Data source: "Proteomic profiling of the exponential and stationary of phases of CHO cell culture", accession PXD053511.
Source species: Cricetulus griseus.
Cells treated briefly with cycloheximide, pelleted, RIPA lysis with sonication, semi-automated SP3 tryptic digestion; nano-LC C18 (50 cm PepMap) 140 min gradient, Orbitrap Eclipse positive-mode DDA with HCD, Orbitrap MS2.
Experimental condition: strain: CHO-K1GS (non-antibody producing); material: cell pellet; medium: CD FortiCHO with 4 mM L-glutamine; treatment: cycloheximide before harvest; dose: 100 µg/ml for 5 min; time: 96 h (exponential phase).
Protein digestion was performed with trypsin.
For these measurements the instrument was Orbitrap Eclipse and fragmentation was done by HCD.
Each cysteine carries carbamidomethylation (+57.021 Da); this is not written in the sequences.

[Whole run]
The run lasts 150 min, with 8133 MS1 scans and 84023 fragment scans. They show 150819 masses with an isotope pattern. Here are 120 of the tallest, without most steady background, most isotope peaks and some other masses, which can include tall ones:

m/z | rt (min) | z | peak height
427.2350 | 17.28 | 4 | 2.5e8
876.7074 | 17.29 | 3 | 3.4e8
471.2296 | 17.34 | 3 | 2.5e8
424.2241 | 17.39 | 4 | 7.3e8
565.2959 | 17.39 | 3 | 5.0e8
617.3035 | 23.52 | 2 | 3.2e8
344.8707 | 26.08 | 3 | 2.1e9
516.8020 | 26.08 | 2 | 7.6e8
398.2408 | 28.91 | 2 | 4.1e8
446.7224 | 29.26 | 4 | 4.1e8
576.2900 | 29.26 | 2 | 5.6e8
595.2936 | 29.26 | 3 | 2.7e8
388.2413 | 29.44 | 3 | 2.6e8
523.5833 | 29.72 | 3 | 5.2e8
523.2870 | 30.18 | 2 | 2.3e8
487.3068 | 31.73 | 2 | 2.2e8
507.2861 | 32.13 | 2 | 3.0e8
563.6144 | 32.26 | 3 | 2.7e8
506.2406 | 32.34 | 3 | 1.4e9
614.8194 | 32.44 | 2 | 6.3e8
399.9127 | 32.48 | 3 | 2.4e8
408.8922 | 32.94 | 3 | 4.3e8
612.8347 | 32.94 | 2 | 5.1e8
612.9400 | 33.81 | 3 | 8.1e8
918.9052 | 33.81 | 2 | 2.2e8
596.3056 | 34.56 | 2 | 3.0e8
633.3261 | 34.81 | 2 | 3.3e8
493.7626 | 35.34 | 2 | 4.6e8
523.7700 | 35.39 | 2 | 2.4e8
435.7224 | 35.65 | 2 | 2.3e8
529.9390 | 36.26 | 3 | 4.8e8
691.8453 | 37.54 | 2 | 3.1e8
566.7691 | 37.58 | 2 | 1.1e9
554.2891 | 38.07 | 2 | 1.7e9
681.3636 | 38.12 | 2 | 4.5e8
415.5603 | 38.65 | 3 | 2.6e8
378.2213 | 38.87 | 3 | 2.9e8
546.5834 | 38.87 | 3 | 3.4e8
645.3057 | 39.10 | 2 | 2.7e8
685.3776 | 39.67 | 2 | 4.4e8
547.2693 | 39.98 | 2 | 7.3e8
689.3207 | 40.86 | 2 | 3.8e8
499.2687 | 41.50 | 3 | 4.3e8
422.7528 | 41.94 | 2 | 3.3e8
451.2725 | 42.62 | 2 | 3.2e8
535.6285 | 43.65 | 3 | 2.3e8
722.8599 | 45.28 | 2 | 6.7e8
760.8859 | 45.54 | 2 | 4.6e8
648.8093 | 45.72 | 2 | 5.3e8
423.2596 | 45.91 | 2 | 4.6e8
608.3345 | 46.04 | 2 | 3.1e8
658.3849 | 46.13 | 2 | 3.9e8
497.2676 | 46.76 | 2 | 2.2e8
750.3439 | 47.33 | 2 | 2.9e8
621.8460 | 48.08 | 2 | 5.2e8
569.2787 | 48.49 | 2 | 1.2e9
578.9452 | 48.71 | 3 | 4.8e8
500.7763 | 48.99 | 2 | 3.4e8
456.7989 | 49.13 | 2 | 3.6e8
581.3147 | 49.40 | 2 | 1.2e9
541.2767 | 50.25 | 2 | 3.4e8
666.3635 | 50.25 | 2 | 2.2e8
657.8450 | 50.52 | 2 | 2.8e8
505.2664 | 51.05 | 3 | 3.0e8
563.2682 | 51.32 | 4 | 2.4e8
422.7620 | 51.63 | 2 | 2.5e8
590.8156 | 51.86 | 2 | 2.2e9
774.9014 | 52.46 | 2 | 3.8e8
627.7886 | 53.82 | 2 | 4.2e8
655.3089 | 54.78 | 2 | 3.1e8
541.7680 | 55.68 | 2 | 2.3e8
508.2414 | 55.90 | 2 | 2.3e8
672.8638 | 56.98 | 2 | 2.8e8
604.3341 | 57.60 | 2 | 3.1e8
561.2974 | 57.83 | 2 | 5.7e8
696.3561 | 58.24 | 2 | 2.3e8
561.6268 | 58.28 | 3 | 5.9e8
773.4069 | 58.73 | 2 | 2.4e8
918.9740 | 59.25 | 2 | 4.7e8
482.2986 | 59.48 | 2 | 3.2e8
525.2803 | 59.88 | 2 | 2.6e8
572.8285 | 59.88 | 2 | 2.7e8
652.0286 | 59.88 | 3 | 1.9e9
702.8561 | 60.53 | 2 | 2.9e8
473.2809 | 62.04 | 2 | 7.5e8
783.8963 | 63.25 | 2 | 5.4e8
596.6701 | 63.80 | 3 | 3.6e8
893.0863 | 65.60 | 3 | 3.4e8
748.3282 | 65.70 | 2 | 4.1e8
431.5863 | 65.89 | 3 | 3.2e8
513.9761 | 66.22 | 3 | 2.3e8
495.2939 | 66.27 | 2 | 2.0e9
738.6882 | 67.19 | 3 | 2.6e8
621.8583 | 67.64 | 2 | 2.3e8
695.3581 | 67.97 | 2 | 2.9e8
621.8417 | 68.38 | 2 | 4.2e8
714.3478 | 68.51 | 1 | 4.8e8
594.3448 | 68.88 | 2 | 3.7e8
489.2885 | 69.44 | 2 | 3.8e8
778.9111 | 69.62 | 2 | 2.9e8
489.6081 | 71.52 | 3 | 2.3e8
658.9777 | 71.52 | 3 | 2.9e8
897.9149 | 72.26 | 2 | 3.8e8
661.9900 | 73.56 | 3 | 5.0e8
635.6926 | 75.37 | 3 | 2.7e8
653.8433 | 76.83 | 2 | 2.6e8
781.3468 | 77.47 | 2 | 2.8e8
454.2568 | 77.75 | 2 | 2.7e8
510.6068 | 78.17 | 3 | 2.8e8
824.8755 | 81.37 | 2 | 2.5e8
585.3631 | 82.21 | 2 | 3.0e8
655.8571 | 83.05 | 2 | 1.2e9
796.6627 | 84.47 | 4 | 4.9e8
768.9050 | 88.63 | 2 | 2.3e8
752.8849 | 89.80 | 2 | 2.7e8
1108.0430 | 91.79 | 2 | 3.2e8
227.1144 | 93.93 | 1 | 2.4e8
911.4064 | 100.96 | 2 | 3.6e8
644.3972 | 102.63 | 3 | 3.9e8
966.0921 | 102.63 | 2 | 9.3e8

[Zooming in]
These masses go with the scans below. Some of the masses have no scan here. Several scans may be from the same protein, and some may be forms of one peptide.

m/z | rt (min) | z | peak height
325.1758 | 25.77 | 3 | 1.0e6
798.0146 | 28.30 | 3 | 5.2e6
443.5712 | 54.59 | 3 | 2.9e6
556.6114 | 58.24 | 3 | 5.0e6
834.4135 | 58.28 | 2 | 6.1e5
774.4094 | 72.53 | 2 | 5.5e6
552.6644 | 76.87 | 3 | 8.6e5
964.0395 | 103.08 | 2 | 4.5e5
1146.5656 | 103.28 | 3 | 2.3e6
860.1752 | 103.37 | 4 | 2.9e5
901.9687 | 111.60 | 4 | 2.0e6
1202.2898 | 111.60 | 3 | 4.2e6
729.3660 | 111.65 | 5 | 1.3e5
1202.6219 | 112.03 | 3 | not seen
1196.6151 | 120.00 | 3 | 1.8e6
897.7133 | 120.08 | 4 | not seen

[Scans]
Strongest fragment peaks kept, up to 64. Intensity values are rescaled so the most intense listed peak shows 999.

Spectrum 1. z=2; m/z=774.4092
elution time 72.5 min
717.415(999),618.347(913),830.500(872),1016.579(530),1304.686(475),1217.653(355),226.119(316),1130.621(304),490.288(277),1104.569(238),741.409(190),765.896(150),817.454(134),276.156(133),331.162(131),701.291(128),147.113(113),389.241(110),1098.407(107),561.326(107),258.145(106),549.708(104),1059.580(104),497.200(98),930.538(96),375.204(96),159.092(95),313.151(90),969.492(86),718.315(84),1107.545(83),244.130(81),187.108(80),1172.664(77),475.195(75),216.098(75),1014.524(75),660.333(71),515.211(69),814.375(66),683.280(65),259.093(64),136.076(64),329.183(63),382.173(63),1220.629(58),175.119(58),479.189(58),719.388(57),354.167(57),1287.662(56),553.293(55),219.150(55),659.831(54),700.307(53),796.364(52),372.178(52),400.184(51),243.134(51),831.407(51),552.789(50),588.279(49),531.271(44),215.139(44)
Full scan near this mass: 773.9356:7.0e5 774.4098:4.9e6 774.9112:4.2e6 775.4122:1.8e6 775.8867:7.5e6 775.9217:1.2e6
Suggested sequence: GSVSSNWIVGATLEK (almost certain)
Source protein: Translocase of outer mitochondrial membrane 40 (A0A8C2M1E3)
Ion assignments: 717.415 y7, 618.347 y6, 830.500 y8, 1016.579 y9, 1304.686 y12, 1217.653 y11, 226.119 b3-H2O, 1130.621 y10, 490.288 y4, 765.896 precursor-NH3++, 276.156 y2, 331.162 b4, 701.291 b7-NH3, 147.113 y1, 389.241 y3, 561.326 y5, 258.145 y2-H2O, 159.092 W immonium, 313.151 b4-H2O, 718.315 b7, 244.130 b3, 187.108 internal SV, 475.195 internal SSNW, 515.211 b6-NH3, 814.375 b8-NH3, 329.183 internal VGAT, 1287.662 y12-NH3, 700.307 b7-H2O, 400.184 b5-H2O, 243.134 internal LE, 831.407 b8, 215.139 internal TL

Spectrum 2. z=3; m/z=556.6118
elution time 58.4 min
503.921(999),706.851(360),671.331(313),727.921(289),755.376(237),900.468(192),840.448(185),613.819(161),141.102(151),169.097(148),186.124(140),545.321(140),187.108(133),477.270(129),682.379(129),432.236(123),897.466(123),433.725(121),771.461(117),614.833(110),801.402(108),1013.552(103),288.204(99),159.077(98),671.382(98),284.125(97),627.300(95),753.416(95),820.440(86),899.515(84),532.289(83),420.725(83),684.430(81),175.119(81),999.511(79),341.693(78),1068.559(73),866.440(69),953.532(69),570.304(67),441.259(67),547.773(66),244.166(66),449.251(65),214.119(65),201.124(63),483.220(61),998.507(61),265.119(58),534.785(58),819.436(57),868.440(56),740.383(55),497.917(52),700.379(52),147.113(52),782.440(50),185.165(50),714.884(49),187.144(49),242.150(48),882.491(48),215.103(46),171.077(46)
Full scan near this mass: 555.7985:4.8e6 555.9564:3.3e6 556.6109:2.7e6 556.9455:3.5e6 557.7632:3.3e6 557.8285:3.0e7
Suggested sequence: SAPADSADLSAHLWAR (almost certain)
Source protein: 5'-nucleotidase domain containing 2 (Nt5dc2, A0A8C2QP27)
Ion assignments: 503.921 y14+++, 706.851 y13++, 671.331 y12++, 755.376 y14++, 840.448 y7, 613.819 y11++, 545.321 y4, 477.270 y8++, 682.379 y5, 432.236 y3, 159.077 b2, 284.125 internal PAD, 753.416 y6, 420.725 y7++, 175.119 y1, 341.693 y5++, 1068.559 y9, 953.532 y8, 570.304 y10++, 534.785 y9++

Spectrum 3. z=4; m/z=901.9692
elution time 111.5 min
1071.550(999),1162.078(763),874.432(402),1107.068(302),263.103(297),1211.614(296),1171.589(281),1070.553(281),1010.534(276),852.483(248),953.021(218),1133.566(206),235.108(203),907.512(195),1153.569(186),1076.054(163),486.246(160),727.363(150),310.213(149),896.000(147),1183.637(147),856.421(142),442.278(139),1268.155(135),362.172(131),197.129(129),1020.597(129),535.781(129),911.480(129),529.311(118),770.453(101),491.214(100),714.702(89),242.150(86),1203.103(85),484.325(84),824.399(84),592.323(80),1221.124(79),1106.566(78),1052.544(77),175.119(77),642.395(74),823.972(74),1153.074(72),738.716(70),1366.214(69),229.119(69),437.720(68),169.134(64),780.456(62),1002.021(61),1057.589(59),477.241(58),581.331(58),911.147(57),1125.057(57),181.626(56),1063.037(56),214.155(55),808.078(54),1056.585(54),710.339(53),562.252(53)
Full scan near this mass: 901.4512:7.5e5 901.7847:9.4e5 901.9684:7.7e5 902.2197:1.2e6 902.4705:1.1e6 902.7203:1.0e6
Suggested sequence: QLSPTEAFPVLVGDMDNSGSLNAQIIHQLSPGLR (almost certain)
Source protein: Translocase of outer mitochondrial membrane 40 (A0A8C2M1E3)
Ion assignments: 1162.078 y22++, 874.432 b8, 1211.614 y23++, 1070.553 b10, 1010.534 y19++, 852.483 y16++, 953.021 y18++, 1133.566 y21++, 907.512 y8, 1153.569 y22-NH3++, 1076.054 y20++, 727.363 b7, 310.213 internal PVL, 896.000 y17++, 1183.637 b11, 856.421 b8-H2O, 442.278 y4, 1268.155 y24++, 197.129 internal PV, 1020.597 y9, 911.480 y26+++ M+1, 529.311 y5, 770.453 y7, 242.150 b2, 1203.103 y23-NH3++, 1052.544 b10-H2O, 175.119 y1, 642.395 y6, 823.972 y15++, 1153.074 y22-H2O++, 1366.214 y26++, 169.134 internal PV-CO, 780.456 y14++, 1002.021 y19-NH3++, 581.331 internal PVLVGD, 911.147 y26+++, 1125.057 y21-NH3++, 214.155 a2, 808.078 y23+++, 710.339 b7-NH3
Likely interfering peptide: DFVEAPSQMLENWVWEKEPLVR (3+), giving 263.103 b2, 362.172 b3, 484.325 y4, 491.214 b4, 562.252 b5, 1056.585 y8

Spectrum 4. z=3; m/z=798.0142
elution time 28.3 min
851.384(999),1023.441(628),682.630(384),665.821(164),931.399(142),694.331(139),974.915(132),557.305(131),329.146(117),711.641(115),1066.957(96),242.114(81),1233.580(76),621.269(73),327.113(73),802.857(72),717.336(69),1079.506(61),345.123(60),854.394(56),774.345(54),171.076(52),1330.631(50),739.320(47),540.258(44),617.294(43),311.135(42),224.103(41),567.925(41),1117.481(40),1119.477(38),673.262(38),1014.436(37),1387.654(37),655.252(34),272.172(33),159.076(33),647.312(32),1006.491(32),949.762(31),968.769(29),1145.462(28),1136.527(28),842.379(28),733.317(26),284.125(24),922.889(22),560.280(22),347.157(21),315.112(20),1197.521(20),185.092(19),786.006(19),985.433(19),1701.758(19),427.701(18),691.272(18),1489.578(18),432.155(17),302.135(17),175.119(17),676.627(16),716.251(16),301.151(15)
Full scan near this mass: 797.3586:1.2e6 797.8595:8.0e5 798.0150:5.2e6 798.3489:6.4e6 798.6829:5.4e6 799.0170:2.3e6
Suggested sequence: ASTSPSCPGCGPPGPGAHCPSTPR (almost certain)
Source protein: 5'-nucleotidase domain containing 2 (Nt5dc2, A0A8C2QP27)
Ion assignments: 851.384 y17++, 1023.441 y20++, 665.821 y13++, 931.399 y18++, 694.331 y14++, 974.915 y19++, 557.305 y5, 329.146 b4-H2O, 711.641 y21+++, 1066.957 y21++, 242.114 b3-H2O, 1233.580 y12, 327.113 internal PSC-H2O, 802.857 y16++, 717.336 y6, 1079.506 y10, 345.123 internal PSC, 854.394 y7, 774.345 y15++, 1330.631 y13, 540.258 y10++, 617.294 y12++, 1117.481 y22++, 673.262 b7-H2O, 1014.436 y20-H2O++, 1387.654 y14, 272.172 y2, 159.076 b2, 1136.527 y11, 842.379 y17-H2O++, 922.889 y18-NH3++, 347.157 b4, 315.112 internal CPG, 185.092 internal SP, 1701.758 y17, 427.701 y7++, 691.272 b7, 432.155 internal SPSC, 175.119 y1

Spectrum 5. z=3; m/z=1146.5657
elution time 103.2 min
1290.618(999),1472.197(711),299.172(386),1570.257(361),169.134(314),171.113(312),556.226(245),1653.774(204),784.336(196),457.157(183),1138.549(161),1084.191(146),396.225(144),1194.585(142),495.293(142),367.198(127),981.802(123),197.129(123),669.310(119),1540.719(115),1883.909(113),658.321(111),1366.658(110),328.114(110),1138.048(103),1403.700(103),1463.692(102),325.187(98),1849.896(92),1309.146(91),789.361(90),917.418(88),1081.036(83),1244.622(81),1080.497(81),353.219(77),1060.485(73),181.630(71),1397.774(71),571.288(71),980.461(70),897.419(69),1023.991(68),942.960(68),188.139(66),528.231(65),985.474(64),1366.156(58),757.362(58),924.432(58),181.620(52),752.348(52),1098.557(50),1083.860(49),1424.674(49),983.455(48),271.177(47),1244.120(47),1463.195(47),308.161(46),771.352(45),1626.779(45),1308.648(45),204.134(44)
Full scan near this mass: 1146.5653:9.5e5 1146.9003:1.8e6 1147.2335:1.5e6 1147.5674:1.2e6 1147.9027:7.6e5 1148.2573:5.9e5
Suggested sequence: GLQPVPDDEVIDLYGGTQHIPLYQMSGFYGK (almost certain)
Source protein: 5'-nucleotidase domain containing 2 (Nt5dc2, A0A8C2QP27)
Ion assignments: 1290.618 y11, 1472.197 y26++, 299.172 b3, 1570.257 y28++, 169.134 internal PV-CO, 171.113 b2, 556.226 internal PDDEV, 457.157 internal PDDE, 1138.549 y20++ M+1, 396.225 b4, 1194.585 y21++, 495.293 b5, 367.198 y3, 197.129 internal PV, 669.310 internal PDDEVI, 1883.909 y17, 658.321 y6, 1366.658 y24++ M+1, 328.114 internal PDD, 1138.048 y20++, 1403.700 y12, 1463.692 y26-NH3++, 325.187 internal QPV, 1309.146 y23++ M+1, 789.361 y7, 917.418 y8, 1244.622 y22++ M+1, 571.288 y5, 1023.991 y18++, 1366.156 y24++, 271.177 a3, 1244.120 y22++, 1463.195 y26-H2O++, 771.352 y7-H2O, 1308.648 y23++, 204.134 y2

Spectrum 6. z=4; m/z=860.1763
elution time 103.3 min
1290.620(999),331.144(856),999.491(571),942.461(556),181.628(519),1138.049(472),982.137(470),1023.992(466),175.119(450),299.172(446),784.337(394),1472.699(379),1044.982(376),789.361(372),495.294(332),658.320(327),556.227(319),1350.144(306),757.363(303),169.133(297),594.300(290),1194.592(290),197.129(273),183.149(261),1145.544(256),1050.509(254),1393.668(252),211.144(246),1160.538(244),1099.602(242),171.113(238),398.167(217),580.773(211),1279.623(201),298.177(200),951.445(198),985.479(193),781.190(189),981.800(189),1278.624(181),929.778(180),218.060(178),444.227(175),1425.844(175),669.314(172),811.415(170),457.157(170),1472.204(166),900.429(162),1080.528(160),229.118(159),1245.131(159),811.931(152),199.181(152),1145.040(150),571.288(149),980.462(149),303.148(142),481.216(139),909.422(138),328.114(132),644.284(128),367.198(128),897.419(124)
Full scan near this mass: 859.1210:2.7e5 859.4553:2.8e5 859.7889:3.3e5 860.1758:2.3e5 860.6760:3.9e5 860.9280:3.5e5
Same neutral mass as scan 5, at another charge and at about the same time. Recurring here: that scan's y5, y6, y7, y11, y18++, y20++, y21++ and y26++.
Suggested sequence: GLQPVPDDEVIDLYGGTQHIPLYQMSGFYGK (highly likely)
Source protein: 5'-nucleotidase domain containing 2 (Nt5dc2, A0A8C2QP27)
Ion assignments: 1290.620 y11, 942.461 y17++, 1138.049 y20++, 982.137 y26+++ M+1, 1023.992 y18++, 299.172 b3, 1472.699 y26++ M+1, 789.361 y7, 495.294 b5, 658.320 y6, 556.227 internal PDDEV, 1194.592 y21++, 1050.509 b10, 171.113 b2, 1279.623 b12 M+1, 951.445 b9, 981.800 y26+++, 1278.624 b12, 669.314 internal PDDEVI, 457.157 internal PDDE, 1472.204 y26++, 1080.528 y19++, 571.288 y5, 328.114 internal PDD, 367.198 y3

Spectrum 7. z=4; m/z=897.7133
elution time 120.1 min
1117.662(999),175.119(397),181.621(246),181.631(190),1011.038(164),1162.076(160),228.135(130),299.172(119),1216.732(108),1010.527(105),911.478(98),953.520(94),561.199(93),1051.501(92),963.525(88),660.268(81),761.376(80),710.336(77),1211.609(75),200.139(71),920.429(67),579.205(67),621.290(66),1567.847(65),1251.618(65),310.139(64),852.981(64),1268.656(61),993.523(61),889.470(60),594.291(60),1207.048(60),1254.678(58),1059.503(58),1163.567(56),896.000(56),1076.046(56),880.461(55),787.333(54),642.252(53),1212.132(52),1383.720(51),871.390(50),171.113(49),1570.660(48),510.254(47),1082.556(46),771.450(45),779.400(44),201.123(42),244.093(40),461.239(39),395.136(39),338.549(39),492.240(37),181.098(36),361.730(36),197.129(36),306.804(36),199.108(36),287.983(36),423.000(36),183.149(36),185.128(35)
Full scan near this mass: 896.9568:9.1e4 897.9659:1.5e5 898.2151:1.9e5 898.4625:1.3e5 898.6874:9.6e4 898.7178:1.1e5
Against scan 3, this peptide measures about 17.02 Da lighter. Shared peaks include scan 3's y1, y17++, y19++, y20++, y22++ and y23++. Moved by the same mass: scan 3's b7 to 710.336.
Suggested sequence: [Gln->pyro-Glu]-QLSPTEAFPVLVGDMDNSGSLNAQIIHQLSPGLR (about even)
Source protein: Translocase of outer mitochondrial membrane 40 (A0A8C2M1E3), if the peptide is right
Ion assignments: 175.119 y1, 1011.038 y19++ M+1, 1162.076 y22++, 299.172 internal LNA, 1010.527 y19++, 710.336 b7, 1211.609 y23++, 621.290 b6-H2O, 896.000 y17++, 1076.046 y20++, 510.254 b5, 771.450 y14-H2O++, 492.240 b5-H2O, 197.129 a2

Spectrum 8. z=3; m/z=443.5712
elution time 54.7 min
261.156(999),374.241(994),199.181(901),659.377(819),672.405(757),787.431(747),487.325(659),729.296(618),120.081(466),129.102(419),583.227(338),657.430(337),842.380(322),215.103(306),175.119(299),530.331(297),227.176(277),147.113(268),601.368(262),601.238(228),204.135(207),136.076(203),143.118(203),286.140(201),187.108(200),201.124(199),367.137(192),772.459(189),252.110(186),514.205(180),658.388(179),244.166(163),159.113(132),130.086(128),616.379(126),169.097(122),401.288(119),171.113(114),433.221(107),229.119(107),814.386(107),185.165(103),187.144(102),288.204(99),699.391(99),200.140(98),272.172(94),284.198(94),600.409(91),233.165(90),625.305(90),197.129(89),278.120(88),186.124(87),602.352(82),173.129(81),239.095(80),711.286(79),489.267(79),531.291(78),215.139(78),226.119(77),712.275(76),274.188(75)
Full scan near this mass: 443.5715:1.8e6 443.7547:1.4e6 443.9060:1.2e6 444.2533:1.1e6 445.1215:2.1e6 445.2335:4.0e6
Suggested sequence: NHDFSAGLIIGGK (almost certain)
Source protein: ATP-dependent RNA helicase (Ddx10, G3HFP5)
Ion assignments: 261.156 y3, 374.241 y4, 199.181 internal LI-CO, 487.325 y5, 729.296 b7, 120.081 F immonium, 129.102 y1-H2O, 583.227 b5-H2O, 657.430 y7, 842.380 b8, 227.176 internal LI, 147.113 y1, 601.238 b5, 204.135 y2, 143.118 internal GL-CO, 187.108 y2-NH3, 367.137 b3, 252.110 b2, 514.205 b4, 244.166 y5++, 130.086 y1-NH3, 171.113 internal GL, 814.386 a8, 284.198 internal GLI, 600.409 y6, 186.124 y2-H2O, 711.286 b7-H2O, 712.275 b7-NH3
Likely interfering peptide: VDAAELLR (2+), giving 175.119 y1, 215.103 b2, 286.140 b3, 288.204 y2, 401.288 y3, 530.331 y4, 601.368 y5, 672.405 y6, 787.431 y7

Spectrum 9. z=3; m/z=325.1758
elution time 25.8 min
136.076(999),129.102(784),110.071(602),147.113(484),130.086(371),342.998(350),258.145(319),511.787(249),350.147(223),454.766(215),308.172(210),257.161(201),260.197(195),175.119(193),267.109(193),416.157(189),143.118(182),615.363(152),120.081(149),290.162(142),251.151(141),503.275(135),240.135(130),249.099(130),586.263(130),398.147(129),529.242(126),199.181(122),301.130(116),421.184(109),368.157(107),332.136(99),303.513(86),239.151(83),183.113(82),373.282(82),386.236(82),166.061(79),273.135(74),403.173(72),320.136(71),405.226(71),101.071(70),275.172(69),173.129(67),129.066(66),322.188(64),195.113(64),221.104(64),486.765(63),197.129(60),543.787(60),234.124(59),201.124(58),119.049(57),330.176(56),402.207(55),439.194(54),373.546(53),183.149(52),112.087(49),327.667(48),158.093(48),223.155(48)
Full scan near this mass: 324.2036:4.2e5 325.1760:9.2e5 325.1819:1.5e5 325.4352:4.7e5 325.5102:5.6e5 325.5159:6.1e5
Suggested sequence: GLHYDIQK (almost certain)
Source protein: 5'-nucleotidase domain containing 2 (Nt5dc2, A0A8C2QP27)
Ion assignments: 136.076 Y immonium, 129.102 y1-H2O, 110.071 H immonium, 147.113 y1, 130.086 y1-NH3, 258.145 y2-NH3, 308.172 b3, 257.161 y2-H2O, 416.157 internal HYD, 143.118 a2, 290.162 b3-H2O, 586.263 b5, 529.242 internal LHYD, 101.071 Q immonium, 275.172 y2, 402.207 y6++

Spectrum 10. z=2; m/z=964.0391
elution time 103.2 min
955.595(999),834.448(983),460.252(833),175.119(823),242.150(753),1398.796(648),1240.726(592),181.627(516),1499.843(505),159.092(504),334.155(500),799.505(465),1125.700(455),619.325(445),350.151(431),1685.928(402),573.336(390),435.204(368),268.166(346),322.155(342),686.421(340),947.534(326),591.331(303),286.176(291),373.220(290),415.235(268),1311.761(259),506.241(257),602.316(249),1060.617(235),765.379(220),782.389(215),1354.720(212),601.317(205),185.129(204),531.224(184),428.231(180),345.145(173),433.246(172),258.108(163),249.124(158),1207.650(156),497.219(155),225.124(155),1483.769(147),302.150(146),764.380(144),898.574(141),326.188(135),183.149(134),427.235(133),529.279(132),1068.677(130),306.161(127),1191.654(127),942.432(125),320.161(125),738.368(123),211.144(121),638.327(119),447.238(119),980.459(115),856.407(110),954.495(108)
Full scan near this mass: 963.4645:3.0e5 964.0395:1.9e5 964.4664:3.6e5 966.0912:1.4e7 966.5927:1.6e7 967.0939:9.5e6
Suggested sequence: LQWTSADGLGVLIISPTR (almost certain)
Source protein: ATP-dependent RNA helicase (Ddx10, G3HFP5)
Ion assignments: 955.595 y9, 460.252 y4, 175.119 y1, 242.150 b2, 1398.796 y14, 1240.726 y12, 1499.843 y15, 159.092 W immonium, 799.505 y7, 1125.700 y11, 1685.928 y16, 573.336 y5, 686.421 y6, 373.220 y3, 1311.761 y13, 428.231 b3, 225.124 b2-NH3, 898.574 y8, 529.279 b4, 1068.677 y10

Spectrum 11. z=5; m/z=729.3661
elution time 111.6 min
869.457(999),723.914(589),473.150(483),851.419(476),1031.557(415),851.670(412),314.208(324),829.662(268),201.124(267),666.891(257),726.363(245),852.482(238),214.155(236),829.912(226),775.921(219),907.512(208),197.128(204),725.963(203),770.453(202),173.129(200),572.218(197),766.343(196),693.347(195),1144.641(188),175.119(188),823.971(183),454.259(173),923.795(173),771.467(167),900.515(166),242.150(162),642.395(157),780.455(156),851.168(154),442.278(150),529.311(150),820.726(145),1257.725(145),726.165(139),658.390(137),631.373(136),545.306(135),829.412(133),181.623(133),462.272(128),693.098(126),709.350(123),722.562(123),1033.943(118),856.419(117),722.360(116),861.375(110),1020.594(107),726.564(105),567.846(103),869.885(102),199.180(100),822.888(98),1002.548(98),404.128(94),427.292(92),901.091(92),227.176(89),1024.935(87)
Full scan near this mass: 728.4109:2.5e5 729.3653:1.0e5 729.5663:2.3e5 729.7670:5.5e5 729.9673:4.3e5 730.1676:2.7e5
Suggested sequence: QLSPTEAFPVLVGDMDNSGSLNAQIIHQLSPGLR with a calcium ion in place of two protons (+37.947 Da); the site is not settled (about even)
Source protein: Translocase of outer mitochondrial membrane 40 (A0A8C2M1E3), if the peptide is right
Ion assignments: 723.914 y13++, 666.891 y12++, 726.363 precursor-NH3^5 M+2, 852.482 y16++, 214.155 a2, 907.512 y8, 725.963 precursor-NH3^5, 770.453 y7, 175.119 y1, 823.971 y15++, 454.259 y8++, 923.795 y26+++, 242.150 b2, 642.395 y6, 780.455 y14++, 442.278 y4, 529.311 y5, 820.726 y23+++, 726.165 precursor-NH3^5 M+1, 631.373 y11++, 709.350 b7-H2O, 856.419 b8-H2O, 1020.594 y9, 726.564 precursor-NH3^5 M+3

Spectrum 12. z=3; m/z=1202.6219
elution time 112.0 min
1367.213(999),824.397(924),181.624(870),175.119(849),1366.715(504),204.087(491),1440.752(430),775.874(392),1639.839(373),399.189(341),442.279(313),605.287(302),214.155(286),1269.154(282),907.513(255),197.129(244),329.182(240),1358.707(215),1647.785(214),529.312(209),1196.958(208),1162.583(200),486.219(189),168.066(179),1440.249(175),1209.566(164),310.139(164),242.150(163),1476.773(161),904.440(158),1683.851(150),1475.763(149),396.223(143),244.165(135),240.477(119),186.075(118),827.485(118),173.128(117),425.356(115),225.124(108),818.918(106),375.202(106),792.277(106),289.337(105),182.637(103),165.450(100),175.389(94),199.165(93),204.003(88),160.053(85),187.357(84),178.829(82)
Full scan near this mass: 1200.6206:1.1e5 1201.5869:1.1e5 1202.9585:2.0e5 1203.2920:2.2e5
Suggested sequence: QLSPTEAFPVLVGDMDN[Deamidated]SGSLNAQIIHQLSPGLR (about even); QLSPTEAFPVLVGDMDNSGSLN[Deamidated]AQIIHQLSPGLR (less likely)
Too few site-determining ions to place the modification firmly.
Source protein: Translocase of outer mitochondrial membrane 40 (A0A8C2M1E3), if the peptide is right
Ion assignments for the leading candidate: 1367.213 y26++ M+1, 175.119 y1, 1366.715 y26++, 1440.752 y27++ M+1, 399.189 internal PTEA, 442.279 y4, 214.155 a2, 907.513 y8, 329.182 b3, 529.312 y5, 1162.583 y22++, 1440.249 y27++, 242.150 b2, 1475.763 y28++, 225.124 b2-NH3

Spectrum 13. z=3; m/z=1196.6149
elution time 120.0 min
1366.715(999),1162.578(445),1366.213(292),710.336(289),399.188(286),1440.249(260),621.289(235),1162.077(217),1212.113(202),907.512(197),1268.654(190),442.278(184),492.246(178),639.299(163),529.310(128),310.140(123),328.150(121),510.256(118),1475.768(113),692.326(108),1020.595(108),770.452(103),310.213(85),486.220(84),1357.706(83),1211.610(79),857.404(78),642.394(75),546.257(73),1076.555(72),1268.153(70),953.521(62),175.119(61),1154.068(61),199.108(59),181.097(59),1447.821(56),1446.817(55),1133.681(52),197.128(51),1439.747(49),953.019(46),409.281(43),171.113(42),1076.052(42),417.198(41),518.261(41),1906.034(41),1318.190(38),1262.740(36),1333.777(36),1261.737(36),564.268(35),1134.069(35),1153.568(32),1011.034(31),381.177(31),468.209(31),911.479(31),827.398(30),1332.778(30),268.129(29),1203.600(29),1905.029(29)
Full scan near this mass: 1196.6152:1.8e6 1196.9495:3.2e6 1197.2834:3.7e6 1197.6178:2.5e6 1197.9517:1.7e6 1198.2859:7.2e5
Relative to scan 3, the neutral mass is about 17.02 Da lighter. Shared peaks include that scan's y8, y9, y18++, y20++, y22++, y23++, y24++ and y26++. Moved by the same mass: that scan's b7 to 710.336, b8 to 857.404.
Suggested sequence: [Gln->pyro-Glu]-QLSPTEAFPVLVGDMDNSGSLNAQIIHQLSPGLR (almost certain)
Source protein: Translocase of outer mitochondrial membrane 40 (A0A8C2M1E3)
Ion assignments: 1162.578 y22++ M+1, 1366.213 y26++, 710.336 b7, 399.188 internal PTEA, 621.289 b6-H2O, 1162.077 y22++, 1212.113 y23++ M+1, 907.512 y8, 1268.654 y24++ M+1, 442.278 y4, 492.246 b5-H2O, 639.299 b6, 529.310 y5, 310.140 internal PTE-H2O, 328.150 internal PTE, 510.256 b5, 692.326 b7-H2O, 1020.595 y9, 770.452 y7, 310.213 internal PVL, 1357.706 y26-NH3++, 1211.610 y23++, 857.404 b8, 642.394 y6, 546.257 internal PTEAF, 1076.555 y20++ M+1, 1268.153 y24++, 953.521 y18++ M+1, 175.119 y1, 1154.068 y22-NH3++ M+1, 199.108 internal PT, 181.097 internal PT-H2O, 1447.821 y13 M+1, 1446.817 y13, 1133.681 y10, 197.128 a2, 1439.747 y27++, 953.019 y18++, 409.281 internal PVLV, 171.113 internal GL, 1076.052 y20++, 1906.034 y18 M+1, 1262.740 y11 M+1, 1333.777 y12 M+1, 1261.737 y11, 1153.568 y22-NH3++, 1332.778 y12, 1905.029 y18

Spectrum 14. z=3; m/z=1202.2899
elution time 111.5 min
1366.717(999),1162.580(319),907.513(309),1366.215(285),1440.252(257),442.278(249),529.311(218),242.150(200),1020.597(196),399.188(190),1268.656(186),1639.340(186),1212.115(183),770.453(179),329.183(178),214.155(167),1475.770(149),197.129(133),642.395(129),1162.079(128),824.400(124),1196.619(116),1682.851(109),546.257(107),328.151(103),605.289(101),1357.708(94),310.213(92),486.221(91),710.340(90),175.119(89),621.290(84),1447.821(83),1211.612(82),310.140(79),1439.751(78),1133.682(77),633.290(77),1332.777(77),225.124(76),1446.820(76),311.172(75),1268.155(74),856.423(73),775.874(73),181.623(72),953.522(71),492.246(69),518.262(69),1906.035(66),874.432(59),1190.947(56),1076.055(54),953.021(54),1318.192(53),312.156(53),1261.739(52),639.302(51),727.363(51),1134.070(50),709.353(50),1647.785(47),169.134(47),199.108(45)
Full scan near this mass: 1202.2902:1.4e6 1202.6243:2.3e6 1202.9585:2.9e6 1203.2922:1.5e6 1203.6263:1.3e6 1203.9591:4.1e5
Same neutral mass as scan 3, at another charge and at about the same time. The peaks in common include scan 3's y8, y9, y18++, y20++, y22++, y23++, y24++ and y26++.
Suggested sequence: QLSPTEAFPVLVGDMDNSGSLNAQIIHQLSPGLR (almost certain)
Source protein: Translocase of outer mitochondrial membrane 40 (A0A8C2M1E3)
Ion assignments: 1162.580 y22++ M+1, 907.513 y8, 1366.215 y26++, 1440.252 y27++ M+1, 442.278 y4, 529.311 y5, 242.150 b2, 1020.597 y9, 399.188 internal PTEA, 1268.656 y24++ M+1, 1212.115 y23++ M+1, 770.453 y7, 329.183 b3, 214.155 a2, 197.129 internal PV, 642.395 y6, 1162.079 y22++, 1196.619 precursor-NH3+++, 546.257 internal PTEAF, 328.151 internal PTE, 1357.708 y26-NH3++, 310.213 internal PVL, 710.340 b7-NH3, 175.119 y1, 1447.821 y13 M+1, 1211.612 y23++, 310.140 internal PTE-H2O, 1439.751 y27++, 1133.682 y10, 1332.777 y12, 225.124 b2-NH3, 1446.820 y13, 311.172 b3-H2O, 1268.155 y24++, 856.423 b8-H2O, 953.522 y18++ M+1, 874.432 b8, 1076.055 y20++, 953.021 y18++, 312.156 b3-NH3, 1261.739 y11, 639.302 b6-NH3, 727.363 b7, 709.353 b7-H2O, 169.134 internal PV-CO, 199.108 internal PT

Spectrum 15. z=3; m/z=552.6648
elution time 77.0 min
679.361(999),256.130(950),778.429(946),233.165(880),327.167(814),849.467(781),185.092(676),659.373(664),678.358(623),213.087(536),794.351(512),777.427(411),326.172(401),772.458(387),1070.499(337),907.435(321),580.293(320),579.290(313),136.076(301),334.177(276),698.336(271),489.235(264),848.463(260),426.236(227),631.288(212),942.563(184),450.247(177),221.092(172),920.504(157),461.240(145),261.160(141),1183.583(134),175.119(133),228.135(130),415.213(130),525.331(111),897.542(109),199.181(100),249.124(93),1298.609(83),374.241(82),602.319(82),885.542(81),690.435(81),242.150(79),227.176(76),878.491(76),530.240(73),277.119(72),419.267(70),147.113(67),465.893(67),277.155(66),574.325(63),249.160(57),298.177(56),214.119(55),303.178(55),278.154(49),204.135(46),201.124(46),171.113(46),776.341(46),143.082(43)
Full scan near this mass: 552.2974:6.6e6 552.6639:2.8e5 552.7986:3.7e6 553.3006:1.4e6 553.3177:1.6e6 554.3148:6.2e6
Suggested sequence: FEAVALKPDLVNVIK (about even)
Source protein: DNA polymerase (H671_xg20590, A0A061HZJ2), if the peptide is right
Ion assignments: 897.542 y8, 249.124 a2, 690.435 y13++, 277.119 b2, 147.113 y1
Likely interfering peptide: FIPDIYIYTDHMK (3+), giving 261.160 b2, 278.154 y2, 415.213 y3, 530.240 y4, 631.288 y5, 794.351 y6, 907.435 y7, 1070.499 y8, 1183.583 y9, 1298.609 y10

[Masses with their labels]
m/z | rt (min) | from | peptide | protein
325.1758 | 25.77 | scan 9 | GLHYDIQK | Nt5dc2
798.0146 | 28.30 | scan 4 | ASTSPSCPGCGPPGPGAHCPSTPR | Nt5dc2
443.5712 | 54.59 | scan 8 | NHDFSAGLIIGGK | Ddx10
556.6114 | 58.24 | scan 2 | SAPADSADLSAHLWAR | Nt5dc2
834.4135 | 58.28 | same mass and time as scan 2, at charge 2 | SAPADSADLSAHLWAR | Nt5dc2
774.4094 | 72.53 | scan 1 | GSVSSNWIVGATLEK | Translocase of outer mitochondrial membrane 40 (A0A8C2M1E3)
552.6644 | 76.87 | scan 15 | FEAVALKPDLVNVIK (uncertain) | DNA polymerase (A0A061HZJ2), if the peptide is right
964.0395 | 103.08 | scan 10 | LQWTSADGLGVLIISPTR | Ddx10
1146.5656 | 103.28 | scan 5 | GLQPVPDDEVIDLYGGTQHIPLYQMSGFYGK | Nt5dc2
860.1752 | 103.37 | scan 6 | GLQPVPDDEVIDLYGGTQHIPLYQMSGFYGK | Nt5dc2
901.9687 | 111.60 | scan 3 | QLSPTEAFPVLVGDMDNSGSLNAQIIHQLSPGLR | Translocase of outer mitochondrial membrane 40 (A0A8C2M1E3)
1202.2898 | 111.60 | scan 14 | QLSPTEAFPVLVGDMDNSGSLNAQIIHQLSPGLR | Translocase of outer mitochondrial membrane 40 (A0A8C2M1E3)
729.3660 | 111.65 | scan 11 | QLSPTEAFPVLVGDMDNSGSLNAQIIHQLSPGLR and a calcium ion in place of two protons (+37.947 Da), position not fixed by the fragments (only a guess) | Translocase of outer mitochondrial membrane 40 (A0A8C2M1E3), if the peptide is right
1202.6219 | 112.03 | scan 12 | QLSPTEAFPVLVGDMDN[Deamidated]SGSLNAQIIHQLSPGLR (only a guess) | Translocase of outer mitochondrial membrane 40 (A0A8C2M1E3), if the peptide is right
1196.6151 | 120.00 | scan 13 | [Gln->pyro-Glu]-QLSPTEAFPVLVGDMDNSGSLNAQIIHQLSPGLR | Translocase of outer mitochondrial membrane 40 (A0A8C2M1E3)
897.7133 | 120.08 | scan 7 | [Gln->pyro-Glu]-QLSPTEAFPVLVGDMDNSGSLNAQIIHQLSPGLR (uncertain) | Translocase of outer mitochondrial membrane 40 (A0A8C2M1E3), if the peptide is right

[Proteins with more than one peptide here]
- Scans 1, 3, 13 and 14: 2 peptides of Translocase of outer mitochondrial membrane 40 (A0A8C2M1E3). These scans cover residues 139-172 and 315-329 of its 360 residues. Scans 7, 11 and 12 may belong here too.
- Scans 2, 4, 5, 6 and 9: 4 peptides of 5'-nucleotidase domain containing 2 (Nt5dc2, A0A8C2QP27). These scans cover residues 25-64, 153-160 and 180-210 of its 553 residues.
- Scans 8 and 10: 2 peptides of ATP-dependent RNA helicase (Ddx10, G3HFP5). These scans cover residues 134-151 and 167-179 of its 877 residues.